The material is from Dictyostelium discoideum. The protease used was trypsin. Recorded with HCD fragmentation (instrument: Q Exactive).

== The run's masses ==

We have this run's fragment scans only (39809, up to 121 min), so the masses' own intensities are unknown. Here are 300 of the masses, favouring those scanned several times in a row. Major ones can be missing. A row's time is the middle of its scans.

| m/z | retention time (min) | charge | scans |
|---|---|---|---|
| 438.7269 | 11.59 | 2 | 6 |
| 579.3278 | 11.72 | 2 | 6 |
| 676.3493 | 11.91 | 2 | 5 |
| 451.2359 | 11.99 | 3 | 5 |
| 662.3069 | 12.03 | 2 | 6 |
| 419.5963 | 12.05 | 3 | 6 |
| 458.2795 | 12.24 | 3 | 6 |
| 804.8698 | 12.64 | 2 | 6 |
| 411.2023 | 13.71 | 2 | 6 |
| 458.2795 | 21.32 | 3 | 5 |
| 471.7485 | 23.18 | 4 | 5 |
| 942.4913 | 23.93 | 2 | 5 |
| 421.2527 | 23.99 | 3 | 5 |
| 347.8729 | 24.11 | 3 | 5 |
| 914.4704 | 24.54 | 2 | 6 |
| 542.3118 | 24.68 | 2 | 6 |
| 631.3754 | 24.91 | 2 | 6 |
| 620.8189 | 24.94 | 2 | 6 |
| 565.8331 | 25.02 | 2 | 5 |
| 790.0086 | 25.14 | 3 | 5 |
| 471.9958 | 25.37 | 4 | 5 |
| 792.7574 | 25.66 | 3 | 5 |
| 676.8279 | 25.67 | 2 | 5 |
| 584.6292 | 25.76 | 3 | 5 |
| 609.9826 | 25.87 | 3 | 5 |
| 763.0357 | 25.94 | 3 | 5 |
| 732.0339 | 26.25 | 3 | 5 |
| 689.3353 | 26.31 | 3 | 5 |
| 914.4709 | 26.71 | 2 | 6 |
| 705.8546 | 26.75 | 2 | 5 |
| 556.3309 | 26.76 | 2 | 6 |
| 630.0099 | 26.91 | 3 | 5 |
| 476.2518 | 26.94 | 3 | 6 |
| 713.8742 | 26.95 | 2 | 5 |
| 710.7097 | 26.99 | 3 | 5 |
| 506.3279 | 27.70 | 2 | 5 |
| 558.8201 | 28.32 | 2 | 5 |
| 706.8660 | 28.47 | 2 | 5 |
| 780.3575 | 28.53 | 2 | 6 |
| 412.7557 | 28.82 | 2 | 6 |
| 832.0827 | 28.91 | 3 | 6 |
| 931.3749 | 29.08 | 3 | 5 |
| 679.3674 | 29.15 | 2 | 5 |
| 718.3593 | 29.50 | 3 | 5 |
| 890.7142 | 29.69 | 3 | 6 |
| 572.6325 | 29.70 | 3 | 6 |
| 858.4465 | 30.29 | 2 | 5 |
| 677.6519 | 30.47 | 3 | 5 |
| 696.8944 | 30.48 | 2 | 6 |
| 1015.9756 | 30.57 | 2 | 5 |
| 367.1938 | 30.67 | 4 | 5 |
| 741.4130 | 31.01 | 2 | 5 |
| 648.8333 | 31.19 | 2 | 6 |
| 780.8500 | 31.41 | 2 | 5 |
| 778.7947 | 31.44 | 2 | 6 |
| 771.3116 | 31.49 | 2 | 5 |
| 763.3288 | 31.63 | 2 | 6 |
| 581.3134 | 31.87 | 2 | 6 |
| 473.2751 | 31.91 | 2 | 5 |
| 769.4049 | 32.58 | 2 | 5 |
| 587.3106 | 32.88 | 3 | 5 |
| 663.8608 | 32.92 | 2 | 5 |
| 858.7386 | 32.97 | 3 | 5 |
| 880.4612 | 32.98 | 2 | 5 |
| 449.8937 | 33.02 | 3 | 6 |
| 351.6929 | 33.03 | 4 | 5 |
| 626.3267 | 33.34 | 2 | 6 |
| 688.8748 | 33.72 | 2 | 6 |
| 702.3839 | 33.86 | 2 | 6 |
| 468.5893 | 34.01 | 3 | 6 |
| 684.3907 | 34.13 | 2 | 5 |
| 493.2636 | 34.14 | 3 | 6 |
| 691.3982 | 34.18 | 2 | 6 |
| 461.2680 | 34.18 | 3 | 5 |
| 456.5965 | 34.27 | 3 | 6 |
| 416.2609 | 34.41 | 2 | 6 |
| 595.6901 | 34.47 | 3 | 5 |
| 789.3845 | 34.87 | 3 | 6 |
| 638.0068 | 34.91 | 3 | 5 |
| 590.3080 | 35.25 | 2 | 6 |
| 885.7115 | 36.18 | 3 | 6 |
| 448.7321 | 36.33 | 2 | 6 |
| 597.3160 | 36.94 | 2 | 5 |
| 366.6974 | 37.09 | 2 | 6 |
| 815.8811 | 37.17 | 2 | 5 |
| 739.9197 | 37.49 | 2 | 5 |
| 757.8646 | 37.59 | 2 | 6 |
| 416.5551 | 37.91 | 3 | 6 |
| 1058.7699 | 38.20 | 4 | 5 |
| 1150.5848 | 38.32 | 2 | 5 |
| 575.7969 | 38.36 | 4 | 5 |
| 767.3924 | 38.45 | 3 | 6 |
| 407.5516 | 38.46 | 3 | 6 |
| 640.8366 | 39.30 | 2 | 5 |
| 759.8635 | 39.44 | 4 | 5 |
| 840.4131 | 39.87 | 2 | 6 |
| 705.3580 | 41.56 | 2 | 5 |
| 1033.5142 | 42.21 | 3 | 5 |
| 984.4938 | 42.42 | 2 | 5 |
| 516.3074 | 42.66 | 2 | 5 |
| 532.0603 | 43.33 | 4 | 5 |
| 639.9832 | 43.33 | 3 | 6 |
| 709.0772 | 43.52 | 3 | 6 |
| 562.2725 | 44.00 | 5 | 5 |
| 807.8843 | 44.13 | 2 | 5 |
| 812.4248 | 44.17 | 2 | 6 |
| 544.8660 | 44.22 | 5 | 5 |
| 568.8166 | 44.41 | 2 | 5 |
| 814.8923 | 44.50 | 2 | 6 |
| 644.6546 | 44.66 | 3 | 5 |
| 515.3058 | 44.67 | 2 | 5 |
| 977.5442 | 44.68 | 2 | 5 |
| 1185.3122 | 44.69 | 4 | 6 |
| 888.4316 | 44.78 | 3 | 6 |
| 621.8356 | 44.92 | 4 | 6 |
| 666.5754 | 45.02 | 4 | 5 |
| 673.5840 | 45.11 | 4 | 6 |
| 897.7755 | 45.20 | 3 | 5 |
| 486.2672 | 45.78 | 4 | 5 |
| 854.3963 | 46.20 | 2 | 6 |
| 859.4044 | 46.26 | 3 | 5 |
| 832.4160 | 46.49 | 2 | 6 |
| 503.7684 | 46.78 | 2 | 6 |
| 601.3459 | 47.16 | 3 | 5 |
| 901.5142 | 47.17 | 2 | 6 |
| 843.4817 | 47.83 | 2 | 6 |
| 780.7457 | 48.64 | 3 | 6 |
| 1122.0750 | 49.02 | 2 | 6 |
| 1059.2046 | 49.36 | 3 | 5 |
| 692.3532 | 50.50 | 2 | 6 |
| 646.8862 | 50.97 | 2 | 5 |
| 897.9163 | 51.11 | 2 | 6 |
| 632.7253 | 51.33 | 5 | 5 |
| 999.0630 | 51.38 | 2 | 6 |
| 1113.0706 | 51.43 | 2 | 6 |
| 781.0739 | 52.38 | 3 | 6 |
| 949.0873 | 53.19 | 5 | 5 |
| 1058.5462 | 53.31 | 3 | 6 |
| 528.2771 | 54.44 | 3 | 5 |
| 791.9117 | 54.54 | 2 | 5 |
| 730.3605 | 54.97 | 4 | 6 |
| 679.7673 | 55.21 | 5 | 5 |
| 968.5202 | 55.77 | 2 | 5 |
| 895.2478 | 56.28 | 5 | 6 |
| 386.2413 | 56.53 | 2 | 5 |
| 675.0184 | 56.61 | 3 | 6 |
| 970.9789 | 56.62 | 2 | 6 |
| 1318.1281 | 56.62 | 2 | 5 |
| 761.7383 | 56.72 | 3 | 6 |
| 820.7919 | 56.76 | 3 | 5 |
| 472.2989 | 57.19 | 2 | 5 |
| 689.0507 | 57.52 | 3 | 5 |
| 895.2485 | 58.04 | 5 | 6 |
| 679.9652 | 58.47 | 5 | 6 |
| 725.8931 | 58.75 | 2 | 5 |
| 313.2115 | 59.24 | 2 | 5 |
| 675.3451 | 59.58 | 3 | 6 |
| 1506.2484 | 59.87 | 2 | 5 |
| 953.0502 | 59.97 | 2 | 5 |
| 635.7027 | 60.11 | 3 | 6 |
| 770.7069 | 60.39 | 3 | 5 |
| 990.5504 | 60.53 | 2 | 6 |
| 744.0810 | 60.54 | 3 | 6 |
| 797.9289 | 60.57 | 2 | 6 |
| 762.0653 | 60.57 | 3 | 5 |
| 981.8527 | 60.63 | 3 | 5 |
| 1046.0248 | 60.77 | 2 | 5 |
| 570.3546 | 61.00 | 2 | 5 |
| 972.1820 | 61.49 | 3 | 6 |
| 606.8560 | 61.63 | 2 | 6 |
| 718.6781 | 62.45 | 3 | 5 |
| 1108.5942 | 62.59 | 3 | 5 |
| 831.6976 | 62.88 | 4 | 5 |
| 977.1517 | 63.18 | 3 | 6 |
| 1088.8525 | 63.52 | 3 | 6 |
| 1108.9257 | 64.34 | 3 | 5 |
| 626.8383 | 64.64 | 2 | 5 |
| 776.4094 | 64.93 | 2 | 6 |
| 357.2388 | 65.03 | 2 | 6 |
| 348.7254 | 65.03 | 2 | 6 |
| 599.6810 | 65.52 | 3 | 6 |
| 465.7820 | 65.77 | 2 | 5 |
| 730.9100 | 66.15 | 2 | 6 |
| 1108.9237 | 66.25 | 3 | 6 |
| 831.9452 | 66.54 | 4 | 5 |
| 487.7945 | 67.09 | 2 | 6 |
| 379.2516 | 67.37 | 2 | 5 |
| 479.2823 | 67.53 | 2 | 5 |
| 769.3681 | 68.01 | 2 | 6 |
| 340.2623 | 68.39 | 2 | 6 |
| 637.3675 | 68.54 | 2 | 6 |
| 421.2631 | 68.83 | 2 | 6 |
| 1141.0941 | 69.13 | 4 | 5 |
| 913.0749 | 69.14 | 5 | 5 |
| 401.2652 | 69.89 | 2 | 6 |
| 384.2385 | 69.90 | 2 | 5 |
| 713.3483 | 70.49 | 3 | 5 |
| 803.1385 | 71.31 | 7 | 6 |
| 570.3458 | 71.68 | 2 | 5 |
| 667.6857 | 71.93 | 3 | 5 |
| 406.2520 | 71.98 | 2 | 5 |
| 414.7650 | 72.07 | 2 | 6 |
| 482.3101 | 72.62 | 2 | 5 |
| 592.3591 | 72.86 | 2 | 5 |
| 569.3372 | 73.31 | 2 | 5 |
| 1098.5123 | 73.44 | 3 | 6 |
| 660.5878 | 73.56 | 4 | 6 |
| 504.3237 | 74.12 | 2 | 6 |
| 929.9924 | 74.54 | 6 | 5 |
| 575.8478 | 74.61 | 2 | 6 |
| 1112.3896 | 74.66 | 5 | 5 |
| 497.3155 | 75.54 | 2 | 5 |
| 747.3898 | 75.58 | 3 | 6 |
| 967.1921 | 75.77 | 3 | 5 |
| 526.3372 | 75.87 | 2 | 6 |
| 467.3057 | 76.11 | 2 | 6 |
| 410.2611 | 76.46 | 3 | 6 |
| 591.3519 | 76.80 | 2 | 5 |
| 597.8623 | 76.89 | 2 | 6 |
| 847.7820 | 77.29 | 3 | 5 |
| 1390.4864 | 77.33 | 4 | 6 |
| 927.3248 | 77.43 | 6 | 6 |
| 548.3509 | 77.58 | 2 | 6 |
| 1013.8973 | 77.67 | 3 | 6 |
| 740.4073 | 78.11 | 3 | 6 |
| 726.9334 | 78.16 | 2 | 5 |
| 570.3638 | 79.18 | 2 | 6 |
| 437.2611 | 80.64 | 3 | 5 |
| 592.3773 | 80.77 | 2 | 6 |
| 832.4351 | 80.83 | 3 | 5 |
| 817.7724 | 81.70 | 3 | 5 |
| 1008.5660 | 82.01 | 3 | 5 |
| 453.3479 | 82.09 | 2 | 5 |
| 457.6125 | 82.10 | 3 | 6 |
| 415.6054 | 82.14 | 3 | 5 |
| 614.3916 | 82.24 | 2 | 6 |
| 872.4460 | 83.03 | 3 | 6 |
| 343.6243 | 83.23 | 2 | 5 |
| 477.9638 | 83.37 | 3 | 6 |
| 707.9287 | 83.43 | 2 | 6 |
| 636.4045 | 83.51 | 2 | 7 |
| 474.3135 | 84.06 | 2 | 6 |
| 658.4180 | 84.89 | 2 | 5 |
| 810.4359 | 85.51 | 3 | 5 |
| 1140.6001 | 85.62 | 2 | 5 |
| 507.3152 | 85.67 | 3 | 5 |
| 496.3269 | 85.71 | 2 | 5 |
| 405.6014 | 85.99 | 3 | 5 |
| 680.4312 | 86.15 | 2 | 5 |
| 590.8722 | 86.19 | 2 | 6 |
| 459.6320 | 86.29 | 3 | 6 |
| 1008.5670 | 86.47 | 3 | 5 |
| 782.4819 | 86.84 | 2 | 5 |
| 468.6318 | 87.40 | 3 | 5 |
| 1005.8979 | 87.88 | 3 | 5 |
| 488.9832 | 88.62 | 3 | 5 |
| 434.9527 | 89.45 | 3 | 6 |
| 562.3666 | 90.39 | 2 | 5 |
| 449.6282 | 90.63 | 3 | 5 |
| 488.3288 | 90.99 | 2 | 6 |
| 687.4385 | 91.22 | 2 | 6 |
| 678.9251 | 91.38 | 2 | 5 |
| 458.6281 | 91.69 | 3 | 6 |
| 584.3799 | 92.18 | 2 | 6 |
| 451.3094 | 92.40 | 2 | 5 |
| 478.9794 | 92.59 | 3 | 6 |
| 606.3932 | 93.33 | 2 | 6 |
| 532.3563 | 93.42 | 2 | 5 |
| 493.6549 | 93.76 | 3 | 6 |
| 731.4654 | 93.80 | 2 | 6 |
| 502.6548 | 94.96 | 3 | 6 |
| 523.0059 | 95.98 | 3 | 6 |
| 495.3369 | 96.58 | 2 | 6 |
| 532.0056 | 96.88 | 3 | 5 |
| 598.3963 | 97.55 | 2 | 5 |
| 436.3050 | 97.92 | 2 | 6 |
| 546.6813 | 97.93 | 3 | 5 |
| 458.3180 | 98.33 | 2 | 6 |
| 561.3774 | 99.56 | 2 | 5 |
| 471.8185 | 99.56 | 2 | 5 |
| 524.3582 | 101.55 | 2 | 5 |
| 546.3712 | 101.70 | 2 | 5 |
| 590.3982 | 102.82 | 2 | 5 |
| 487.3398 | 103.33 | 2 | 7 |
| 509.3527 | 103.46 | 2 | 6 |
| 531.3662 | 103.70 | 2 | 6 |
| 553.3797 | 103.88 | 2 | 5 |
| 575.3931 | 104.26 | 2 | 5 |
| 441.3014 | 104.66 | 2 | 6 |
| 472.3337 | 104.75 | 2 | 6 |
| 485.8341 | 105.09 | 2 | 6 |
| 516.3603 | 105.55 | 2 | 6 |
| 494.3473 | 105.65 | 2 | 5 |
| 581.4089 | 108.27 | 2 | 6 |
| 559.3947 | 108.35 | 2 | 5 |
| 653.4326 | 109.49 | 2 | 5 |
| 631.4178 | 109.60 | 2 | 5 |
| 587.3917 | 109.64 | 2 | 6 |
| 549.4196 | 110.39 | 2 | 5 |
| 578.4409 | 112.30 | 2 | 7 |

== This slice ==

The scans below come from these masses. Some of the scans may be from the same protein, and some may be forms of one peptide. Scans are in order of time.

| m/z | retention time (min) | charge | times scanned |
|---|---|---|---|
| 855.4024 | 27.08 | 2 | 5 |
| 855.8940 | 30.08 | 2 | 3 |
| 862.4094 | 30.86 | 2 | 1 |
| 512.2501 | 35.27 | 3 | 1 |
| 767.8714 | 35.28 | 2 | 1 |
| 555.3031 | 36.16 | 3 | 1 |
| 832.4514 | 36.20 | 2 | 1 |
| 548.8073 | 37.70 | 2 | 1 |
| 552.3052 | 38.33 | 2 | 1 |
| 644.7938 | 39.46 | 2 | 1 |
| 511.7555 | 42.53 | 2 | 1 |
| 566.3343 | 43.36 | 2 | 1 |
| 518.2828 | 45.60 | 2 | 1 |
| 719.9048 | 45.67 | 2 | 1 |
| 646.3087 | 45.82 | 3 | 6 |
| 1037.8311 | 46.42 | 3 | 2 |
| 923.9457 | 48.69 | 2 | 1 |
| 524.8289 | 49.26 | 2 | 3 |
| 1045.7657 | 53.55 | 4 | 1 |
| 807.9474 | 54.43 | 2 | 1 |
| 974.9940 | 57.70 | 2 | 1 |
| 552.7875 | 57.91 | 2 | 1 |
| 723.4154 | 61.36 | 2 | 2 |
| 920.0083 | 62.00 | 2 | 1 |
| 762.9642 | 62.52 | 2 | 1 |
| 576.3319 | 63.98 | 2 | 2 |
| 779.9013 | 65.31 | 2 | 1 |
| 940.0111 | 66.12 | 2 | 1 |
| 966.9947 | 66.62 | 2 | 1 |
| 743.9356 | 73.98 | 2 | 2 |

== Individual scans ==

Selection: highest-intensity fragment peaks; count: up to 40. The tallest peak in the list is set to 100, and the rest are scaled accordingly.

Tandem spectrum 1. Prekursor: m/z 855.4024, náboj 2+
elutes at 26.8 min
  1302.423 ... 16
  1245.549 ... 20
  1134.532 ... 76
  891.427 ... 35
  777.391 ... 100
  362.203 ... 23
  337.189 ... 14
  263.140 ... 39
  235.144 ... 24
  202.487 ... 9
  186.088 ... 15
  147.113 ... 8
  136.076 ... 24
Peaks accounted for: y1 +K = 147.113; y4 +SGA = 362.203; y8 = 777.391; y9 +N = 891.427; y12 +GGE = 1134.532; b2 +VY = 263.140; y13-NH3 = 1245.549; a2 = 235.144; internal GQ = 186.088; imm(Y) = 136.076
Best hit: VYGQQGGENPGNFSGAK
Est. probability: 0.90
Lower-ranked matches: nothing close

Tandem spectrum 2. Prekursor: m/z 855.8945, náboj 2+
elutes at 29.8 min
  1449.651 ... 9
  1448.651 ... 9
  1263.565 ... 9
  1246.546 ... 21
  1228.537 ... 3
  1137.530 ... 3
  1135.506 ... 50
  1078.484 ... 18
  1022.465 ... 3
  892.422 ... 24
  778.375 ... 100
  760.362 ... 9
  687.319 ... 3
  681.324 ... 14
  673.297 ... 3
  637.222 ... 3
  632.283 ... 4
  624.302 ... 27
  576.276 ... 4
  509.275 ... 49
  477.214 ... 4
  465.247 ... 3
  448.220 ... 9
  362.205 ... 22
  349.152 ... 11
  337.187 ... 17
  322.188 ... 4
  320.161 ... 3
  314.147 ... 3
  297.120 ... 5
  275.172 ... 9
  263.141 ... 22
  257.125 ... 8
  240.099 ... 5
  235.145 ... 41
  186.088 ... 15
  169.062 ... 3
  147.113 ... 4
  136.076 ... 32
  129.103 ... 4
Against scan 1, the neutral mass is about 0.98 Da heavier. Shared peaks include that scan's b2, y1 and y4. Shifted by that mass: that scan's y8 to 778.375, y9 to 892.422, y12 to 1135.506.
Peaks accounted for: y1 +K = 147.113; y3 +GA = 275.172; y4 +S = 362.205; y5 +F = 509.275; y6 +N[+0.9840] = 624.302; y7 +G = 681.324; y8 +P = 778.375; y9 +N = 892.422; y11 +GE = 1078.484; y12 +G = 1135.506; y13 +Q = 1263.565; y13++ = 632.283; y15 +GQ = 1448.651; b2 +VY = 263.141; b3 +G = 320.161; b4 +Q = 448.220; b5 +Q = 576.276; y1-H2O = 129.103; y8-H2O = 760.362; y13-NH3 = 1246.546; b7-NH3 = 673.297; a2 = 235.145; internal GQ = 186.088; internal QQ = 257.125; internal GQQ = 314.147; internal YGQ = 349.152; internal YGQQ = 477.214; imm(Y) = 136.076; y15 iso1 = 1449.651
Best hit: VYGQQGGENPGN[+0.9840]FSGAK
Est. probability: 0.99
Lower-ranked matches: nothing close

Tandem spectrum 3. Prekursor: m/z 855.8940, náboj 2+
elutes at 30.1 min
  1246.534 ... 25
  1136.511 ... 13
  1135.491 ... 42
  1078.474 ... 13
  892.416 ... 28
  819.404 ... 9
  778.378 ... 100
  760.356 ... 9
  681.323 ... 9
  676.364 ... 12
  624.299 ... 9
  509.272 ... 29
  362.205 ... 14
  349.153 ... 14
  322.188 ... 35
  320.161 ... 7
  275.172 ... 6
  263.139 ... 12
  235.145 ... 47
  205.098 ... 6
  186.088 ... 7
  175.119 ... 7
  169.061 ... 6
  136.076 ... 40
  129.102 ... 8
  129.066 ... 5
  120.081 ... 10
Same precursor as scan 2 and at about the same time. The peaks in common include scan 2's y4, y5, y6, y7, y8, y9, y11 and y12.
Peaks accounted for: y3 +GAK = 275.172; y4 +S = 362.205; y5 +F = 509.272; y6 +N[+0.9840] = 624.299; y7 +G = 681.323; y8 +P = 778.378; y9 +N = 892.416; y11 +GE = 1078.474; y12 +G = 1135.491; b2 +VY = 263.139; b3 +G = 320.161; y1-H2O = 129.102; y8-H2O = 760.356; y13-NH3 = 1246.534; a2 = 235.145; internal GA = 129.066; internal GQ = 186.088; internal YGQ = 349.153; imm(F) = 120.081; imm(Y) = 136.076
Best hit: VYGQQGGENPGN[+0.9840]FSGAK
Est. probability: 0.99
Lower-ranked matches: nothing close

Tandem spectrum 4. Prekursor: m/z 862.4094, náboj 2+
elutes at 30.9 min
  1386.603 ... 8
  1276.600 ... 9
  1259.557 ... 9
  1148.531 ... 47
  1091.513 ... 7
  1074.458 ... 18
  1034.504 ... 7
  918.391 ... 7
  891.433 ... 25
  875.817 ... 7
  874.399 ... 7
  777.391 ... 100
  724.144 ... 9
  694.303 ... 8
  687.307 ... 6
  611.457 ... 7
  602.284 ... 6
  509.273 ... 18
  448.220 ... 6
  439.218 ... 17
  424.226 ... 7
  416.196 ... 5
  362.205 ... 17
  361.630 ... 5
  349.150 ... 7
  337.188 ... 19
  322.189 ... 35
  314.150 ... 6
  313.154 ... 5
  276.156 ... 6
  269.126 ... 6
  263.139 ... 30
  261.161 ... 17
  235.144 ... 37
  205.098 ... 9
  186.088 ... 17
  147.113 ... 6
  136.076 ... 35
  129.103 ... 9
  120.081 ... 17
Relative to scan 1, the neutral mass is about 14.01 Da heavier. The peaks in common include scan 1's b2, y1, y4, y8 and y9. Shifted by that mass: that scan's y12 to 1148.531.
Peaks accounted for: y1 +K = 147.113; y4 +SGA = 362.205; y5 +F = 509.273; y8 +PGN = 777.391; y9 +N = 891.433; y11 +GE[+14.0157] = 1091.513; y12 +G = 1148.531; y13 +Q = 1276.600; b2 +VY = 263.139; b4 +GQ = 448.220; y1-H2O = 129.103; y9-NH3 = 874.399; y13-NH3 = 1259.557; a2 = 235.144; internal GQ = 186.088; internal NPG = 269.126; internal YGQ = 349.150; internal PGNF = 416.196; imm(F) = 120.081; imm(Y) = 136.076
Best hit: VYGQQGGE[+14.0157]NPGNFSGAK
Est. probability: 0.90
Lower-ranked matches: nothing close

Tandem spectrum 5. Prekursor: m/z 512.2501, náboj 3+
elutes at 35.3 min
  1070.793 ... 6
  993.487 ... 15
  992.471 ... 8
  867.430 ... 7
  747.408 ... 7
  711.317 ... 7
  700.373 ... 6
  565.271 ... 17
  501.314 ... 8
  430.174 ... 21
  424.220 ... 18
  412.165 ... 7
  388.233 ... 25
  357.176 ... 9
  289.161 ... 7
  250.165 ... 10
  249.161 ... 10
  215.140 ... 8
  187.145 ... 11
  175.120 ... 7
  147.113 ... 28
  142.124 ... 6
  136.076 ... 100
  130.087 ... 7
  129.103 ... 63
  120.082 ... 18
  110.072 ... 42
Peaks accounted for: y1 +K = 147.113; y4 +GGY = 424.220; y6 +YL = 700.373; y8 +YE = 992.471; y9++ +H = 565.271; y11++ +YE = 711.317; y1-H2O = 129.103; y1-NH3 = 130.087; a2 = 249.161; internal YEH-H2O = 412.165; internal YEH = 430.174; imm(H) = 110.072; imm(Y) = 136.076
Best hit: IYEHYEYLGGYK
Est. probability: 0.99
Lower-ranked matches: nothing close

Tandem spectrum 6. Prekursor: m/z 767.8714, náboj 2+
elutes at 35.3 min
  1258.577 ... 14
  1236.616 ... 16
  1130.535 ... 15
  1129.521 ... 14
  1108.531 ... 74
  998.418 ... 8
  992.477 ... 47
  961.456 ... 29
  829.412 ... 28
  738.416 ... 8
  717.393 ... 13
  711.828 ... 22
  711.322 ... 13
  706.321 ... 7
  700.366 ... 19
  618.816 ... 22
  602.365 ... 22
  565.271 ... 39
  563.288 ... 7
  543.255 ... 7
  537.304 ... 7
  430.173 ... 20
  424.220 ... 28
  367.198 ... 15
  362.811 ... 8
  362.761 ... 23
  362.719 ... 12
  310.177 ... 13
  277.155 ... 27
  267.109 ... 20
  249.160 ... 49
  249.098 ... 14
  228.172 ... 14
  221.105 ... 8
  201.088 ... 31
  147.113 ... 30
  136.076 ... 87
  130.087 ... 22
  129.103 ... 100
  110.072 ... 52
Same neutral mass as scan 5, in a different charge state and at about the same time. Recurring here: scan 5's y1, y4, y6, y8, y9++ and y11++.
Peaks accounted for: y1 +K = 147.113; y2 +Y = 310.177; y3 +G = 367.198; y4 +G = 424.220; y5 +L = 537.304; y6 +Y = 700.366; y7 +E = 829.412; y8 +Y = 992.477; y9++ +H = 565.271; y10 +E = 1258.577; y11++ +Y = 711.322; b2 +IY = 277.155; b4 +EH = 543.255; b5 +Y = 706.321; b7 +EY = 998.418; y1-H2O = 129.103; y1-NH3 = 130.087; a2 = 249.160; internal EH-H2O = 249.098; internal EH = 267.109; internal YEH = 430.173; imm(H) = 110.072; imm(Y) = 136.076; y11++ iso1 = 711.828
Best hit: IYEHYEYLGGYK
Est. probability: 0.99
Lower-ranked matches: nothing close

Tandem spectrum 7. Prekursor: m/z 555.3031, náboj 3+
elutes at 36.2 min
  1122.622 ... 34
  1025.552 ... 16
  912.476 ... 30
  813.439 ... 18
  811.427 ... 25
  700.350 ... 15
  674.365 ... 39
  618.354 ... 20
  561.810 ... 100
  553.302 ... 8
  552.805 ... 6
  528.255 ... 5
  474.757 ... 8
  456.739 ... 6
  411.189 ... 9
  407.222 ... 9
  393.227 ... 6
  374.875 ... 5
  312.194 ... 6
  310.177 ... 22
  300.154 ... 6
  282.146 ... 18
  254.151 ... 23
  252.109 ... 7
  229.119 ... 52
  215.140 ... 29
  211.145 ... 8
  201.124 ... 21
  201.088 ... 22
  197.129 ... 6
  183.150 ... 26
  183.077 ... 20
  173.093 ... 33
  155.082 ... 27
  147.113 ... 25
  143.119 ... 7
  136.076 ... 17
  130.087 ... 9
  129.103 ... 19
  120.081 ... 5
Peaks accounted for: y1 +K = 147.113; y2 +Y = 310.177; y5 +HNL = 674.365; y6 +H = 811.427; y7 +T = 912.476; y7++ = 456.739; y8 +L = 1025.552; y9 +P = 1122.622; y9++ = 561.810; y10++ +L = 618.354; b2 +EA = 201.088; b3 +V = 300.154; y1-H2O = 129.103; y1-NH3 = 130.087; y9-H2O++ = 552.805; y9-NH3++ = 553.302; b2-H2O = 183.077; b3-H2O = 282.146; b4-H2O = 411.189; a2 = 173.093; internal LP-CO = 183.150; internal LT-H2O = 197.129; internal VE-CO = 201.124; internal LP = 211.145; internal LT = 215.140; internal VE = 229.119; internal HN = 252.109; internal PLT = 312.194; internal HNLY = 528.255; internal PLTHHN = 700.350; imm(Y) = 136.076
Best hit: EAVELPLTHHNLYK
Est. probability: 0.99
Lower-ranked matches: nothing close

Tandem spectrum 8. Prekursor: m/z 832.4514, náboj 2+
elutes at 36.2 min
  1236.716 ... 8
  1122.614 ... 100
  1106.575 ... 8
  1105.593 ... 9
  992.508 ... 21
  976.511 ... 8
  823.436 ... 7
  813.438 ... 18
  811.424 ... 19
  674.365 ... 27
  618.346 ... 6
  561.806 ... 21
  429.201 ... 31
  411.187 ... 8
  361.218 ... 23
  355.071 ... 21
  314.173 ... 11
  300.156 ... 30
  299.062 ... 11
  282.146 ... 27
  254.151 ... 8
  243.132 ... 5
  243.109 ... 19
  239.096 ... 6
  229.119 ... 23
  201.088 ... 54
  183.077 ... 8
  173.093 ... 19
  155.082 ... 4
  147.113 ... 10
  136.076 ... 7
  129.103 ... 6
Same neutral mass as scan 7, in a different charge state and at about the same time. The peaks in common include scan 7's b2, b3, y1, y5, y6, y9, y9++ and y10++.
Peaks accounted for: y1 +K = 147.113; y5 = 674.365; y6 +H = 811.424; y9 +PLT = 1122.614; y9++ = 561.806; y10++ +L = 618.346; b2 +EA = 201.088; b3 +V = 300.156; b4 +E = 429.201; y1-H2O = 129.103; y9-NH3 = 1105.593; b2-H2O = 183.077; b3-H2O = 282.146; b4-H2O = 411.187; a2 = 173.093; prec-H2O++ = 823.436; internal VE = 229.119; imm(Y) = 136.076
Best hit: EAVELPLTHHNLYK
Est. probability: 0.99
Lower-ranked matches: nothing close

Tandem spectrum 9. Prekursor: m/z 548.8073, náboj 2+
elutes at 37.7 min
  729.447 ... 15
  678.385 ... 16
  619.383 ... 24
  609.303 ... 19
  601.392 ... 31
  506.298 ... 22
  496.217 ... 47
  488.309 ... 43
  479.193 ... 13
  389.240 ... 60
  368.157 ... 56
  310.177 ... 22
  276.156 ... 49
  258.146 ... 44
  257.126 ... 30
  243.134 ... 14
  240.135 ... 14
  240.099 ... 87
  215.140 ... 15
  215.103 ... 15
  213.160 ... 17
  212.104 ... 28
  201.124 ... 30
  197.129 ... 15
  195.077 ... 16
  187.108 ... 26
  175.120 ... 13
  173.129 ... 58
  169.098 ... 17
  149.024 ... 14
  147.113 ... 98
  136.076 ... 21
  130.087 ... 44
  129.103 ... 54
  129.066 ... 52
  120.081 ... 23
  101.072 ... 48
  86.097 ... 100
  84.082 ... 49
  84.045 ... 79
Peaks accounted for: y1 +K = 147.113; y2 +E = 276.156; y3 +I = 389.240; y4 +V = 488.309; y5 +L = 601.392; y6 +Q = 729.447; b2 +[-17.0265]-QQ = 240.099; b3 +Q = 368.157; b4 +Q = 496.217; b5 +L = 609.303; y1-H2O = 129.103; y1-NH3 = 130.087; y2-H2O = 258.146; b4-NH3 = 479.193; a1 = 84.045; a2 = 212.104; internal LV = 213.160; internal IE-CO = 215.140; internal IE = 243.134; internal QQ = 257.126; imm(K-NH3) = 84.082; imm(L/I) = 86.097; imm(Q) = 101.072
Best hit: [-17.0265]-QQQQLVIEK
Est. probability: 0.99
Lower-ranked matches: nothing close

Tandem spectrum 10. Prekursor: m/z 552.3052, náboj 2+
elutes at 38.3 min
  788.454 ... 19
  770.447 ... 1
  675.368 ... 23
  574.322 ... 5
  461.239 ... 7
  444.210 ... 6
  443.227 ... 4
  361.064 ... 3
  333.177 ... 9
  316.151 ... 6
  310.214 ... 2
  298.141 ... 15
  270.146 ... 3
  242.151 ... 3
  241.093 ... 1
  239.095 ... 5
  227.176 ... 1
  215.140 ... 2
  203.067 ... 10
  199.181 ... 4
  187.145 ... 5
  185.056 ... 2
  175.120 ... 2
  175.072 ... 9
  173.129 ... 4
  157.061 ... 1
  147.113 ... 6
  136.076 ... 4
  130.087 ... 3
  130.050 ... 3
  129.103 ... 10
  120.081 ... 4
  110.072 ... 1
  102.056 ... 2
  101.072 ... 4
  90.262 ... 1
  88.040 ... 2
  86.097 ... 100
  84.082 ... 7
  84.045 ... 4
Peaks accounted for: y1 +K = 147.113; y3 +GE = 333.177; y4 +Q = 461.239; y5 +I = 574.322; y6 +T = 675.368; y7 +L = 788.454; b2 +DS = 203.067; b3 +I = 316.151; y1-H2O = 129.103; y1-NH3 = 130.087; y4-H2O = 443.227; y4-NH3 = 444.210; y7-H2O = 770.447; b2-H2O = 185.056; b3-H2O = 298.141; a1 = 88.040; a2 = 175.072; internal LT-CO = 187.145; internal IL-CO = 199.181; internal LT = 215.140; internal IL = 227.176; internal IQ = 242.151; imm(E-H2O) = 84.045; imm(K-NH3) = 84.082; imm(L/I) = 86.097; imm(Q) = 101.072; imm(E) = 102.056
Best hit: DSILTIQGEK
Est. probability: 0.99
Lower-ranked matches: nothing close

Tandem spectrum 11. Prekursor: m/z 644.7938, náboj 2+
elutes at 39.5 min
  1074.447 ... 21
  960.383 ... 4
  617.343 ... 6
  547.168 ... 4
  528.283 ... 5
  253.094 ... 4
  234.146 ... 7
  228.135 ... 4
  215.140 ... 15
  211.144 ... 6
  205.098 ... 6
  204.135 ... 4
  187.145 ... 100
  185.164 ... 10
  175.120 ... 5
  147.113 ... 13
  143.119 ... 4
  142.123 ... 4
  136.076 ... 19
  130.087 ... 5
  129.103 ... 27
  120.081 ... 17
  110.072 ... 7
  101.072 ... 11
Peaks accounted for: y1 +K = 147.113; y2 +S = 234.146; y4 +FF = 528.283; y9 = 1074.447; b2 +TI = 215.140; y1-H2O = 129.103; y1-NH3 = 130.087; a2 = 187.145; internal IN = 228.135; imm(F) = 120.081
Best hit: TINDDSDFFSK
Est. probability: 0.95
Lower-ranked matches: nothing close

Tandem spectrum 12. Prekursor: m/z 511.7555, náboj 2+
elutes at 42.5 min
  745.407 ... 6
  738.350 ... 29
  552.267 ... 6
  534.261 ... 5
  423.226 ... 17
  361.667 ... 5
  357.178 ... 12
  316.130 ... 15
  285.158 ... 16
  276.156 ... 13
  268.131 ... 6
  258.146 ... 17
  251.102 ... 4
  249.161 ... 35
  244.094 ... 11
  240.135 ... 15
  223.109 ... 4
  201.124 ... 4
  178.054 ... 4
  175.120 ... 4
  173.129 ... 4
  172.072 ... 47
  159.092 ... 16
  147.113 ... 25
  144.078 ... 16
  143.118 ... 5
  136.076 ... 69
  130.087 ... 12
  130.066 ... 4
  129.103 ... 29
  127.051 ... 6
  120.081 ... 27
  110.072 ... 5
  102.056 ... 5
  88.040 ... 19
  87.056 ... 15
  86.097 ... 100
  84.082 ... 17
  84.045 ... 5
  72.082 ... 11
Peaks accounted for: y1 +K = 147.113; y2 +E = 276.156; y3 +F = 423.226; y4 +E = 552.267; y5 +W = 738.350; b2 +NG = 172.072; b3 +I = 285.158; y1-H2O = 129.103; y1-NH3 = 130.087; y2-H2O = 258.146; y4-H2O = 534.261; b3-NH3 = 268.131; a1 = 87.056; a2 = 144.078; internal WE = 316.130; imm(E-H2O) = 84.045; imm(K-NH3) = 84.082; imm(L/I) = 86.097; imm(E) = 102.056; imm(F) = 120.081; imm(W) = 159.092
Best hit: NGIWEFEK
Est. probability: 0.99
Lower-ranked matches: nothing close

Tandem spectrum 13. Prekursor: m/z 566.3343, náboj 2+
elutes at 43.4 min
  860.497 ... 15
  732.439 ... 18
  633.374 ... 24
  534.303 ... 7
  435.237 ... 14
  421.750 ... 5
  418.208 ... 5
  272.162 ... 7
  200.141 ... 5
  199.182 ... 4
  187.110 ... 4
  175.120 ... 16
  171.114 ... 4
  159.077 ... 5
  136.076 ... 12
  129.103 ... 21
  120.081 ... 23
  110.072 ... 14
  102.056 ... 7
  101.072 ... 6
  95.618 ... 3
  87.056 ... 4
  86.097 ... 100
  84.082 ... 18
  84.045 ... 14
Peaks accounted for: y1 +R = 175.120; y3 +PY = 435.237; y4 +V = 534.303; y5 +V = 633.374; y6 +V = 732.439; y7 +Q = 860.497; b2 +TG = 159.077; b3 +I = 272.162; y3-NH3 = 418.208; internal GI = 171.114; imm(Q-NH3) = 84.045; imm(L/I) = 86.097; imm(Q) = 101.072; imm(Y) = 136.076
Best hit: TGIQVVVPYR
Est. probability: 0.99
Lower-ranked matches: nothing close

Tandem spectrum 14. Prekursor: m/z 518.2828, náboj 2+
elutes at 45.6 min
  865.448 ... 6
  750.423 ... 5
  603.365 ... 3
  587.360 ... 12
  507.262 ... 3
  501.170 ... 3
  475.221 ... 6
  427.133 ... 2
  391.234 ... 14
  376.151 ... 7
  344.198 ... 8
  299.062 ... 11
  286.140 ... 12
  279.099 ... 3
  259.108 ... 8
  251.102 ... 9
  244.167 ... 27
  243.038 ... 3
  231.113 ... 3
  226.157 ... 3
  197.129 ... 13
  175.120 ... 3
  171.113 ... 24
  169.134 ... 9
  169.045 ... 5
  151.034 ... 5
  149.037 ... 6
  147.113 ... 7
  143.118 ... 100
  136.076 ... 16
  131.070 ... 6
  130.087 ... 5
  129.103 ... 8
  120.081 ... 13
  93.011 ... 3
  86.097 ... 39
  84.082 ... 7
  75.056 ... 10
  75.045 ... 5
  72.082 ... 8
Peaks accounted for: y1 +K = 147.113; y2 +P = 244.167; y3 +F = 391.234; y5 +PV = 587.360; y6 +Y = 750.423; y7 +D = 865.448; b2 +GI = 171.113; b3 +D = 286.140; y1-H2O = 129.103; y1-NH3 = 130.087; y2-H2O = 226.157; a2 = 143.118; internal PV-CO = 169.134; internal PV = 197.129; internal DY-CO = 251.102; internal DY = 279.099; internal PVF = 344.198; internal DYP = 376.151; internal DYPV = 475.221; internal YPVF = 507.262; imm(V) = 72.082; imm(K-NH3) = 84.082; imm(L/I) = 86.097; imm(F) = 120.081; imm(Y) = 136.076
Best hit: GIDYPVFPK
Est. probability: 0.99
Lower-ranked matches: nothing close

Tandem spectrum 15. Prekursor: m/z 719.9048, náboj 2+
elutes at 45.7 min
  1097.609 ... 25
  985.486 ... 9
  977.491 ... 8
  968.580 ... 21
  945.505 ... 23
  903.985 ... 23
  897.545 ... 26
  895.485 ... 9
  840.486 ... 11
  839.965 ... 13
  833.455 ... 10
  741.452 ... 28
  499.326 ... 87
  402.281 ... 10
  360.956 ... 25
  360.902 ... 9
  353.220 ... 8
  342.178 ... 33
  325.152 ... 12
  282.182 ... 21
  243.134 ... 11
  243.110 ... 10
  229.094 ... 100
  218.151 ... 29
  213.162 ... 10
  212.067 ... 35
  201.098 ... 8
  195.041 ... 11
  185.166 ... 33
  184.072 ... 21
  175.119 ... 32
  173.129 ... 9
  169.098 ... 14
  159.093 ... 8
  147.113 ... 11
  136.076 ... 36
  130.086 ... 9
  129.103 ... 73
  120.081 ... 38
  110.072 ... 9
Peaks accounted for: y1 +K = 147.113; y2 +A = 218.151; y5 +PAI = 499.326; y7 +LE = 741.452; y9 +GV = 897.545; y10 +A = 968.580; b2 +NN = 229.094; b3 +L = 342.178; y1-H2O = 129.103; y1-NH3 = 130.086; b2-NH3 = 212.067; b3-NH3 = 325.152; a2 = 201.098; internal PA = 169.098; internal VL-CO = 185.166; internal VL = 213.162; internal LE = 243.134; internal PAI = 282.182; internal PAIA = 353.220
Best hit: NNLEAGVLEPAIAK
Est. probability: 0.99
Lower-ranked matches: nothing close

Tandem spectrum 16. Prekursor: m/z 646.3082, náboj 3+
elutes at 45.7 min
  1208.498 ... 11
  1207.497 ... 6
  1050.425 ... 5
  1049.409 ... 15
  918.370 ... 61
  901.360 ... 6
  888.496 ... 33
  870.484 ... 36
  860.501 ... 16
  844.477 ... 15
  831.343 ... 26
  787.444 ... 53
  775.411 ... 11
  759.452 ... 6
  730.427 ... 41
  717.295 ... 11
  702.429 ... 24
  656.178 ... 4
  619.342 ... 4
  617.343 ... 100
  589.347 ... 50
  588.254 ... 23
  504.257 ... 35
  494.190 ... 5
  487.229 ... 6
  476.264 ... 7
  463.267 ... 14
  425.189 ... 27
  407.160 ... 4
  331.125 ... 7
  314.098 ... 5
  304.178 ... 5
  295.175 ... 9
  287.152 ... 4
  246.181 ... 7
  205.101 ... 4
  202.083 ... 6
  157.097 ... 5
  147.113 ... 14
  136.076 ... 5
Peaks accounted for: no assignments
Best hit: unknown

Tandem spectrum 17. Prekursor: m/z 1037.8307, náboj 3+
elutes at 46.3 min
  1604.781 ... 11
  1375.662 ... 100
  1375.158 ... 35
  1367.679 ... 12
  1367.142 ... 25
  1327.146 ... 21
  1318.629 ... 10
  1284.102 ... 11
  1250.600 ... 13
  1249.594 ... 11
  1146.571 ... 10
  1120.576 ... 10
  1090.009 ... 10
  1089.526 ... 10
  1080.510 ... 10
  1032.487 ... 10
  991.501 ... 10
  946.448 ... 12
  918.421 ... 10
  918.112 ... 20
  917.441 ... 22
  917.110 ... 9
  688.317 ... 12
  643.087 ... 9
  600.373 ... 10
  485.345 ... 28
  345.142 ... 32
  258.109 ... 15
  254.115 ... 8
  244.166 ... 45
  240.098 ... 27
Peaks accounted for: y2 +PK = 244.166; y4 +IK = 485.345; y5 +D = 600.373; y8 +FED = 991.501; y10 +EE = 1249.594; y25++ = 1375.158; y19-NH3++ = 1080.510; b3-H2O = 258.109; b4-H2O = 345.142; y10 iso1 = 1250.600; y25++ iso1 = 1375.662
Best hit: SSTSPSSSTLDSKENGPSIEEFEDDIKPK
Est. probability: 0.60
Lower-ranked matches: none of these (0.40)

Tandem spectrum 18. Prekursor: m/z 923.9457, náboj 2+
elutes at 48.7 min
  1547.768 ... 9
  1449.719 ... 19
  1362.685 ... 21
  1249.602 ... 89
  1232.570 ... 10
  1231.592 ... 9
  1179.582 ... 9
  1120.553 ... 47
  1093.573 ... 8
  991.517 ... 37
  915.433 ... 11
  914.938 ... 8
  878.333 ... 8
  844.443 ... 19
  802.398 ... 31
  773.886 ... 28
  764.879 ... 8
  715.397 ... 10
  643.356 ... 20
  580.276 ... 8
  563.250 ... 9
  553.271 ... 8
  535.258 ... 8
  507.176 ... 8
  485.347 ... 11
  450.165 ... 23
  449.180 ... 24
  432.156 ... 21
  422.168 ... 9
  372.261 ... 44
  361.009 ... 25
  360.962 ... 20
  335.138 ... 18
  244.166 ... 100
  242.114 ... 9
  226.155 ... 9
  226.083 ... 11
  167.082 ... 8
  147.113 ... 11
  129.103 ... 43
Peaks accounted for: y1 +K = 147.113; y2 +P = 244.166; y3 +K = 372.261; y4 +I = 485.347; y6 +DD = 715.397; y7 +E = 844.443; y8 +F = 991.517; y9 +E = 1120.553; y10 +E = 1249.602; y11 +I = 1362.685; y12 +S = 1449.719; y13++ +P = 773.886; y14++ +G = 802.398; y1-H2O = 129.103; y2-H2O = 226.155; y10-H2O = 1231.592; y10-NH3 = 1232.570; y13-H2O++ = 764.879; b2-H2O = 226.083; b6-H2O = 580.276; prec-H2O++ = 914.938; prec-NH3++ = 915.433; internal GPS = 242.114; internal FEDD = 507.176
Best hit: ENGPSIEEFEDDIKPK
Est. probability: 0.99
Lower-ranked matches: nothing close

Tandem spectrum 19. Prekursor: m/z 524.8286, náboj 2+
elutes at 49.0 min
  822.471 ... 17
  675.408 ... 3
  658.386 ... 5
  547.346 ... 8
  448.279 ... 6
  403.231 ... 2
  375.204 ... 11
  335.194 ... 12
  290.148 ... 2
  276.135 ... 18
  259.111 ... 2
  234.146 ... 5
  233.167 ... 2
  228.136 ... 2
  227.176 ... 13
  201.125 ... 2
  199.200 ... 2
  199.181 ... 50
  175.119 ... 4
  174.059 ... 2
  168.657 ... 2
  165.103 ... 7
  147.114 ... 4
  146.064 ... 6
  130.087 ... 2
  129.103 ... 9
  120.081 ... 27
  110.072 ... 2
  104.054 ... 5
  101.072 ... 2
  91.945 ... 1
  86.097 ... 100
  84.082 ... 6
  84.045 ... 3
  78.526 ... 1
Peaks accounted for: y1 +K = 147.114; y2 +S = 234.146; y3 +T = 335.194; y4 +I = 448.279; y5 +V = 547.346; y6 +Q = 675.408; y7 +F = 822.471; b2 +LI = 227.176; y1-H2O = 129.103; y1-NH3 = 130.087; y6-NH3 = 658.386; y7-NH3++ = 403.231; a2 = 199.181; internal QV = 228.136; internal FQ = 276.135; internal FQV = 375.204; imm(Q-NH3) = 84.045; imm(K-NH3) = 84.082; imm(L/I) = 86.097; imm(Q) = 101.072; imm(F) = 120.081
Best hit: LIFQVITSK
Est. probability: 0.99
Lower-ranked matches: nothing close

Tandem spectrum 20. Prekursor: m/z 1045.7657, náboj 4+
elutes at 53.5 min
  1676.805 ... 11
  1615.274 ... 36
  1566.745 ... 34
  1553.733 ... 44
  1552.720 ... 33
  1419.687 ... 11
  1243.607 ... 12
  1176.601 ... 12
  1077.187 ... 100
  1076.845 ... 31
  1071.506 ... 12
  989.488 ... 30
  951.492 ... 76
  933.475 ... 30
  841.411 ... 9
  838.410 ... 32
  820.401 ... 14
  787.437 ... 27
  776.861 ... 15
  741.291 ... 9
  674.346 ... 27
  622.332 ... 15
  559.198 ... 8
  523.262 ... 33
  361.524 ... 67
Peaks accounted for: y7 = 674.346; y8 +I = 787.437; y10 +SD = 989.488; y15 = 1552.720; y15++ = 776.861; y31+++ = 1076.845; b5 = 523.262; b6 +V = 622.332; b8 +DT = 838.410; b9 +L = 951.492; b8-H2O = 820.401; b9-H2O = 933.475; y31+++ iso1 = 1077.187; y15 iso1 = 1553.733
Best hit: HSNALVDTLPPESDSSIHLLGADEKPSESYSDIGGGDIQK selected as M+1
Est. probability: 0.60
Lower-ranked matches: none of these (0.40)

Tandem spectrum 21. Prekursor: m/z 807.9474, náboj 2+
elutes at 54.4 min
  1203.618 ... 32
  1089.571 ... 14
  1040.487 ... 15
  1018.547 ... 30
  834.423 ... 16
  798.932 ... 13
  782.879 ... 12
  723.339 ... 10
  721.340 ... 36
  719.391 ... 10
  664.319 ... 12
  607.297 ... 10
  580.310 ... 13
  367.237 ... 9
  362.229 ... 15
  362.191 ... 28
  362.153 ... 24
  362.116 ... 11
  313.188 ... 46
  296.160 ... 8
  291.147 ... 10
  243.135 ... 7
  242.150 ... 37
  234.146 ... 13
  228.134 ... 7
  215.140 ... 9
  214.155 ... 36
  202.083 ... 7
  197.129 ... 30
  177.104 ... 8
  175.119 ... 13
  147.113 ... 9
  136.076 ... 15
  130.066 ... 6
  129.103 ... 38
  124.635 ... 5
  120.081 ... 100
Peaks accounted for: y1 +K = 147.113; y2 +S = 234.146; y7 = 719.391; y8 +D = 834.423; y10 +AL = 1018.547; y11 +A = 1089.571; y12 +N = 1203.618; b2 +QL = 242.150; b3 +A = 313.188; y1-H2O = 129.103; b3-NH3 = 296.160; b6-NH3 = 580.310; a2 = 214.155; prec-H2O++ = 798.932
Best hit: QLAVNAALDASDLVSK
Est. probability: 0.99
Lower-ranked matches: nothing close

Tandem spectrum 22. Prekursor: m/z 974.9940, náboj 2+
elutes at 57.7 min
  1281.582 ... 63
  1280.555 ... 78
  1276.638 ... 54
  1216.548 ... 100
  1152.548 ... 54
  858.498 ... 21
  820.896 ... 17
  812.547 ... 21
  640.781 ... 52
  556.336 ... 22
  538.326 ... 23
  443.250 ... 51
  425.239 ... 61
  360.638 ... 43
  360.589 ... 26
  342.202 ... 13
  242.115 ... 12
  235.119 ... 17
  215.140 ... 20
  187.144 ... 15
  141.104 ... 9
Peaks accounted for: y11 = 1280.555; y11++ = 640.781; b2 +TI = 215.140; b4 +ID = 443.250; b5 +I = 556.336; y11-CH4SO = 1216.548; b4-H2O = 425.239; b5-H2O = 538.326; a2 = 187.144; internal IID = 342.202
Best hit: TIIDILPPM[+15.9949]DVTM[+15.9949]TNDK
Est. probability: 0.45
Lower-ranked matches: TIIDIIPPM[+15.9949]DVTM[+15.9949]TNDK (0.45)

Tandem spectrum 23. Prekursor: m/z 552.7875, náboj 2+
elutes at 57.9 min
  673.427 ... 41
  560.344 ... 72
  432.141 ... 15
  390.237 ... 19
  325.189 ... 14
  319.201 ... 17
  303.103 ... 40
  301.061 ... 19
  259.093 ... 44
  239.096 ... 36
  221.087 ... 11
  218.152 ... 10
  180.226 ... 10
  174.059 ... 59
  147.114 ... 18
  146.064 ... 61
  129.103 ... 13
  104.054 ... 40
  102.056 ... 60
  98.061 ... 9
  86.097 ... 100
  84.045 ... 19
Peaks accounted for: y1 +K = 147.114; y2 +A = 218.152; y3 +T = 319.201; y4 +A = 390.237; y6 +GL = 560.344; y7 +L = 673.427; b1 +[+42.0106]-M = 174.059; b2 +E = 303.103; b3 +E = 432.141; y1-H2O = 129.103; a1 = 146.064; internal EE = 259.093; imm(E-H2O) = 84.045; imm(L/I) = 86.097; imm(E) = 102.056; imm(M) = 104.054
Best hit: [+42.0106]-MEELGLATAK
Est. probability: 0.99
Lower-ranked matches: nothing close

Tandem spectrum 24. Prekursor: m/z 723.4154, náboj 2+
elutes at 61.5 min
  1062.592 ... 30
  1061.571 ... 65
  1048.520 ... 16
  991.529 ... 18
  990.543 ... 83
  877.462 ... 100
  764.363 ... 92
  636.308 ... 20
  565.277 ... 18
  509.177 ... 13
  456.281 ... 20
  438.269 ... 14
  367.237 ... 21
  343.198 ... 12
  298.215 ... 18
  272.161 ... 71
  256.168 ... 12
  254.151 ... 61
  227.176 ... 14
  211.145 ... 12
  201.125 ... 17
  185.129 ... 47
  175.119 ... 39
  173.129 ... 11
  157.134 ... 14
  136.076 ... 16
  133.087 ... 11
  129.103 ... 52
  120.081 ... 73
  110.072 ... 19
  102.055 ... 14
Peaks accounted for: y1 +R = 175.119; y4 +FNE = 565.277; y5 +A = 636.308; y6 +Q = 764.363; y7 +I = 877.462; y8 +L = 990.543; y9 +A = 1061.571; b2 +LA = 185.129; b3 +S = 272.161; b5 +LA = 456.281; b3-H2O = 254.151; b4-H2O = 367.237; b5-H2O = 438.269; a2 = 157.134; internal SL-CO = 173.129; internal SL = 201.125; internal LI = 227.176; internal LAL = 298.215; internal ASLA = 343.198; imm(E) = 102.055; imm(F) = 120.081
Best hit: LASLALIQAFNER
Est. probability: 0.99
Lower-ranked matches: nothing close

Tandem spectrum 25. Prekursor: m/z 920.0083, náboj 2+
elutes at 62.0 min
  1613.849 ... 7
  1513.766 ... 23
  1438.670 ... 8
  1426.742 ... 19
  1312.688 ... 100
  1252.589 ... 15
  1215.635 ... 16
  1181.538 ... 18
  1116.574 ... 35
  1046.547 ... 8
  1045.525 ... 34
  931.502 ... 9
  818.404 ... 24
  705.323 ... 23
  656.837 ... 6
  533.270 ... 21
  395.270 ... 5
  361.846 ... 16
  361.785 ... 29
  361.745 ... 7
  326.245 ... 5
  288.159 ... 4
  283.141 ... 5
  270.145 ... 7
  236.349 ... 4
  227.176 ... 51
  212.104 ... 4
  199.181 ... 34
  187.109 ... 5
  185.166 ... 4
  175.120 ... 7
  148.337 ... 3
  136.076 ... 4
Peaks accounted for: y1 +R = 175.120; y4 +EQT = 533.270; y6 +GD = 705.323; y7 +L = 818.404; y8 +L = 931.502; y9 +N = 1045.525; y10 +A = 1116.574; y11 +V = 1215.635; y12 +P = 1312.688; y13 +N = 1426.742; y14 +S = 1513.766; b2 +II = 227.176; b3 +V = 326.245; b4-H2O = 395.270; a2 = 199.181; internal VS = 187.109; internal NP = 212.104
Best hit: IIVSNPVANLLGDEQTR
Est. probability: 0.99
Lower-ranked matches: nothing close

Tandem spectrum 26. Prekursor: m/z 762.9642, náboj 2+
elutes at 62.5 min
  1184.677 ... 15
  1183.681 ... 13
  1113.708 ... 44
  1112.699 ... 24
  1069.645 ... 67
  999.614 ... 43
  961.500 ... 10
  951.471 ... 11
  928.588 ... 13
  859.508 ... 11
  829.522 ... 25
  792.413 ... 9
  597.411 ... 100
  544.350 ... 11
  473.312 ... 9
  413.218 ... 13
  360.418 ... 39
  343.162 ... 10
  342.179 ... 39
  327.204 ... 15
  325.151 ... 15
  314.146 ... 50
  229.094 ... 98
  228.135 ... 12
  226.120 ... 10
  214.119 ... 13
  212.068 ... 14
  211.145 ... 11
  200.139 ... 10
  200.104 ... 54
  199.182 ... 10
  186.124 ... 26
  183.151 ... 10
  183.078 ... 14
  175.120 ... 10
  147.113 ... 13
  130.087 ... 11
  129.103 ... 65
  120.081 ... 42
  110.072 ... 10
Peaks accounted for: y1 +K = 147.113; y4 +NIV = 473.312; y5 +A = 544.350; y8 +TAI = 829.522; y9 +V = 928.588; y10 +A = 999.614; y11 +L = 1112.699; b2 +AQ = 200.104; b3 +N = 314.146; b4 +V = 413.218; y1-H2O = 129.103; y1-NH3 = 130.087; b2-NH3 = 183.078; internal NVL = 327.204; internal QNV = 342.179
Best hit: AQNVLAVTAIANIVK
Est. probability: 0.99
Lower-ranked matches: nothing close

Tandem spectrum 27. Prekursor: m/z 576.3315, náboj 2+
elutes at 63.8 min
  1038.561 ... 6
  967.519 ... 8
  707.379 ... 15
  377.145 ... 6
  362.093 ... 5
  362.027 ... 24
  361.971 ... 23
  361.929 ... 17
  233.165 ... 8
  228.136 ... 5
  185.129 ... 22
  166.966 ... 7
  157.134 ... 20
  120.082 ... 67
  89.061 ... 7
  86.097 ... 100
Peaks accounted for: y8 = 967.519; y9 +A = 1038.561; b2 +IA = 185.129; b6 = 707.379; a2 = 157.134; internal NL = 228.136; internal DFN = 377.145; imm(L/I) = 86.097; imm(F) = 120.082
Best hit: IAFLDFNLAK
Est. probability: 0.80
Lower-ranked matches: none of these (0.20)

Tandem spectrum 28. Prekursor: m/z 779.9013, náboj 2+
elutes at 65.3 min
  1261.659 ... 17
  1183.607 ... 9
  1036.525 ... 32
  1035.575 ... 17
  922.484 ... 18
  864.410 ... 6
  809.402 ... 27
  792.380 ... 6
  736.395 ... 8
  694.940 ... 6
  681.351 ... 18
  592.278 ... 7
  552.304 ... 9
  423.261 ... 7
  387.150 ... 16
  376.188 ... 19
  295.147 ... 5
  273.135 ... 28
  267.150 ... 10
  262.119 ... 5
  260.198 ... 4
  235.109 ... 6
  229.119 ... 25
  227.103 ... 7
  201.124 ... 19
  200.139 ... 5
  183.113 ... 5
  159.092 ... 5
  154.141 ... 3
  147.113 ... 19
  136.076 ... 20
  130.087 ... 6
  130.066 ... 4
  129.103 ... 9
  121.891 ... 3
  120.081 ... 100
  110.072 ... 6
Peaks accounted for: y1 +K = 147.113; y2 +I = 260.198; y3 +Y = 423.261; y4 +E = 552.304; y5 +E = 681.351; y6 +Q = 809.402; y7 +I = 922.484; y8 +N = 1036.525; y9 +F = 1183.607; b2 +LD = 229.119; b3 +F = 376.188; y1-H2O = 129.103; y1-NH3 = 130.087; y6-NH3 = 792.380; a2 = 201.124; internal FN = 262.119; internal FF-CO = 267.150; internal FF = 295.147; internal QEE = 387.150; imm(F) = 120.081; imm(Y) = 136.076
Best hit: LDFFNIQEEYIK
Est. probability: 0.99
Lower-ranked matches: nothing close

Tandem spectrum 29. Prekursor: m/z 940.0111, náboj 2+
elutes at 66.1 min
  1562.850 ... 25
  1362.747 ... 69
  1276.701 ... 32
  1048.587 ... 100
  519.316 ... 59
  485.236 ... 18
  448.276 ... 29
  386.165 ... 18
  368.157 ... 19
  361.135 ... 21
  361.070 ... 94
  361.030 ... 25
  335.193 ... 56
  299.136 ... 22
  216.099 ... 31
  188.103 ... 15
Peaks accounted for: y3 +TSK = 335.193; y4 +I = 448.276; y5 +A = 519.316; y10 = 1048.587; y13 +SNI = 1362.747; y15 +SL = 1562.850; b2 +NT = 216.099; b3-H2O = 299.136; b4-H2O = 386.165; a2 = 188.103
Best hit: NTTSLSNITSEVIAITSK
Est. probability: 0.90
Lower-ranked matches: nothing close

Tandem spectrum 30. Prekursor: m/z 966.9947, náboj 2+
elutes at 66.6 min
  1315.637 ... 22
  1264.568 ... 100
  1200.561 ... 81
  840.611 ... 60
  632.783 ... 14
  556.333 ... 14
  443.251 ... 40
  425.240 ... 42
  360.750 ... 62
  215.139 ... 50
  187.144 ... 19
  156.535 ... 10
Peaks accounted for: y11 = 1264.568; y11++ = 632.783; b2 +TI = 215.139; b4 +ID = 443.251; b5 +I = 556.333; y11-CH4SO = 1200.561; b4-H2O = 425.240; a2 = 187.144
Best hit: TIIDILPPMDVTM[+15.9949]TNDK
Est. probability: 0.35
Lower-ranked matches: TIIDILPPM[+15.9949]DVTMTNDK (0.30); TIIDIIPPM[+15.9949]DVTMTNDK (0.30)

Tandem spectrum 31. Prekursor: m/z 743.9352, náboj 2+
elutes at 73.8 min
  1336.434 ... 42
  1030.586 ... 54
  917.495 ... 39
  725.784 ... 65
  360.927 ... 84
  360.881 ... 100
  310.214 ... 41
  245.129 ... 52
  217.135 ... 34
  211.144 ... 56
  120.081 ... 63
Peaks accounted for: y9 = 917.495; y10 +L = 1030.586; b2 +FP = 245.129; a2 = 217.135; internal PIV = 310.214; imm(F) = 120.081
Best hit: FPIVLDAAASLIEK
Est. probability: 0.60
Lower-ranked matches: none of these (0.40)

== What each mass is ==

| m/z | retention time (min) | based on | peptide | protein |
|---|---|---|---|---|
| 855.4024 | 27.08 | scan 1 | VYGQQGGENPGNFSGAK | hspE-1 |
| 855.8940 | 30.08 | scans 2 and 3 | VYGQQGGENPGN[+0.9840]FSGAK | hspE-1 |
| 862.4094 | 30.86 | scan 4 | VYGQQGGE[+14.0157]NPGNFSGAK | hspE-1 |
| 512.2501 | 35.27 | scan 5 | IYEHYEYLGGYK | adprh |
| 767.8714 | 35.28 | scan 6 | IYEHYEYLGGYK | adprh |
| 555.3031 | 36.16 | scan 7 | EAVELPLTHHNLYK | psmC4 |
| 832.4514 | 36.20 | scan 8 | EAVELPLTHHNLYK | psmC4 |
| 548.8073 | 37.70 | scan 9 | [-17.0265]-QQQQLVIEK | hspG7 (or a close relative) |
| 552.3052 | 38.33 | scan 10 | DSILTIQGEK | hspG7 (or a close relative) |
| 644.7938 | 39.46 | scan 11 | TINDDSDFFSK | tcp1 |
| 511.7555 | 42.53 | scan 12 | NGIWEFEK | adprh |
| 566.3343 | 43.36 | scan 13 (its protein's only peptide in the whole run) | TGIQVVVPYR | ndufa9 (rests on one peptide) |
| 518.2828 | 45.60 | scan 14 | GIDYPVFPK | adprh |
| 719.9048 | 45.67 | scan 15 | NNLEAGVLEPAIAK | tcp1 |
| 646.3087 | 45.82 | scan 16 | unlabelled | - |
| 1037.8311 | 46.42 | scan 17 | SSTSPSSSTLDSKENGPSIEEFEDDIKPK (uncertain) | hspG7, if the peptide is right |
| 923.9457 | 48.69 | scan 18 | ENGPSIEEFEDDIKPK | hspG7 |
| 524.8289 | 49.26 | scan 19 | LIFQVITSK | psmC4 |
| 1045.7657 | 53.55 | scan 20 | HSNALVDTLPPESDSSIHLLGADEKPSESYSDIGGGDIQK selected as M+1 (uncertain) | psmC4, if the peptide is right |
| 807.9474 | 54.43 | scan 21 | QLAVNAALDASDLVSK | tcp1 |
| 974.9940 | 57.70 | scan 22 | TIIDILPPM[+15.9949]DVTM[+15.9949]TNDK (I or L uncertain) | hspG7 (or a close relative) |
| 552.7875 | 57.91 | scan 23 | [+42.0106]-MEELGLATAK | psmC4 |
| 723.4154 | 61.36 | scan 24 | LASLALIQAFNER | cmfB |
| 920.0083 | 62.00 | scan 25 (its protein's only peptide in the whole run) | IIVSNPVANLLGDEQTR | idhC (rests on one peptide) |
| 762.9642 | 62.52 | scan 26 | AQNVLAVTAIANIVK | tcp1 |
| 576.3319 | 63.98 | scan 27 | IAFLDFNLAK (uncertain) | tcp1, if the peptide is right |
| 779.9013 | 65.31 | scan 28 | LDFFNIQEEYIK | psmC4 |
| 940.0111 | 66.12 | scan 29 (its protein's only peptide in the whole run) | NTTSLSNITSEVIAITSK | wdr18 (rests on one peptide) |
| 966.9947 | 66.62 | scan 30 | TIIDILPPMDVTM[+15.9949]TNDK (site uncertain) | hspG7 (or a close relative) |
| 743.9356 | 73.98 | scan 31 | FPIVLDAAASLIEK (uncertain) | cmfB, if the peptide is right |

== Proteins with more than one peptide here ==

- Scans 5, 6, 12 and 14: 3 peptides of ADP-ribosylhydrolase ARH1 (adprh, Q54H71). These scans cover residues 44-51, 56-67 and 284-292 of its 392 residues.
- Scans 7, 8, 19, 23 and 28: 4 peptides of 26S proteasome regulatory subunit 6B homolog (psmC4, P34123). These scans cover residues 1-10, 36-47, 164-177 and 328-336 of its 403 residues. Scan 20 may belong here too.
- Scans 9, 10, 18, 22 and 30: 4 peptides of Small heat shock protein hspG7 (hspG7, Q8MPA5). These scans cover residues 31-47, 68-77, 84-92 and 106-121 of its 207 residues. 3 of the peptides could also come from a close relative. Scan 17 may belong here too.
- Scans 11, 15, 21 and 26: 4 peptides of T-complex protein 1 subunit alpha (tcp1, Q55BM4). These scans cover residues 20-34, 161-171, 451-466 and 497-510 of its 548 residues. Scan 27 may belong here too.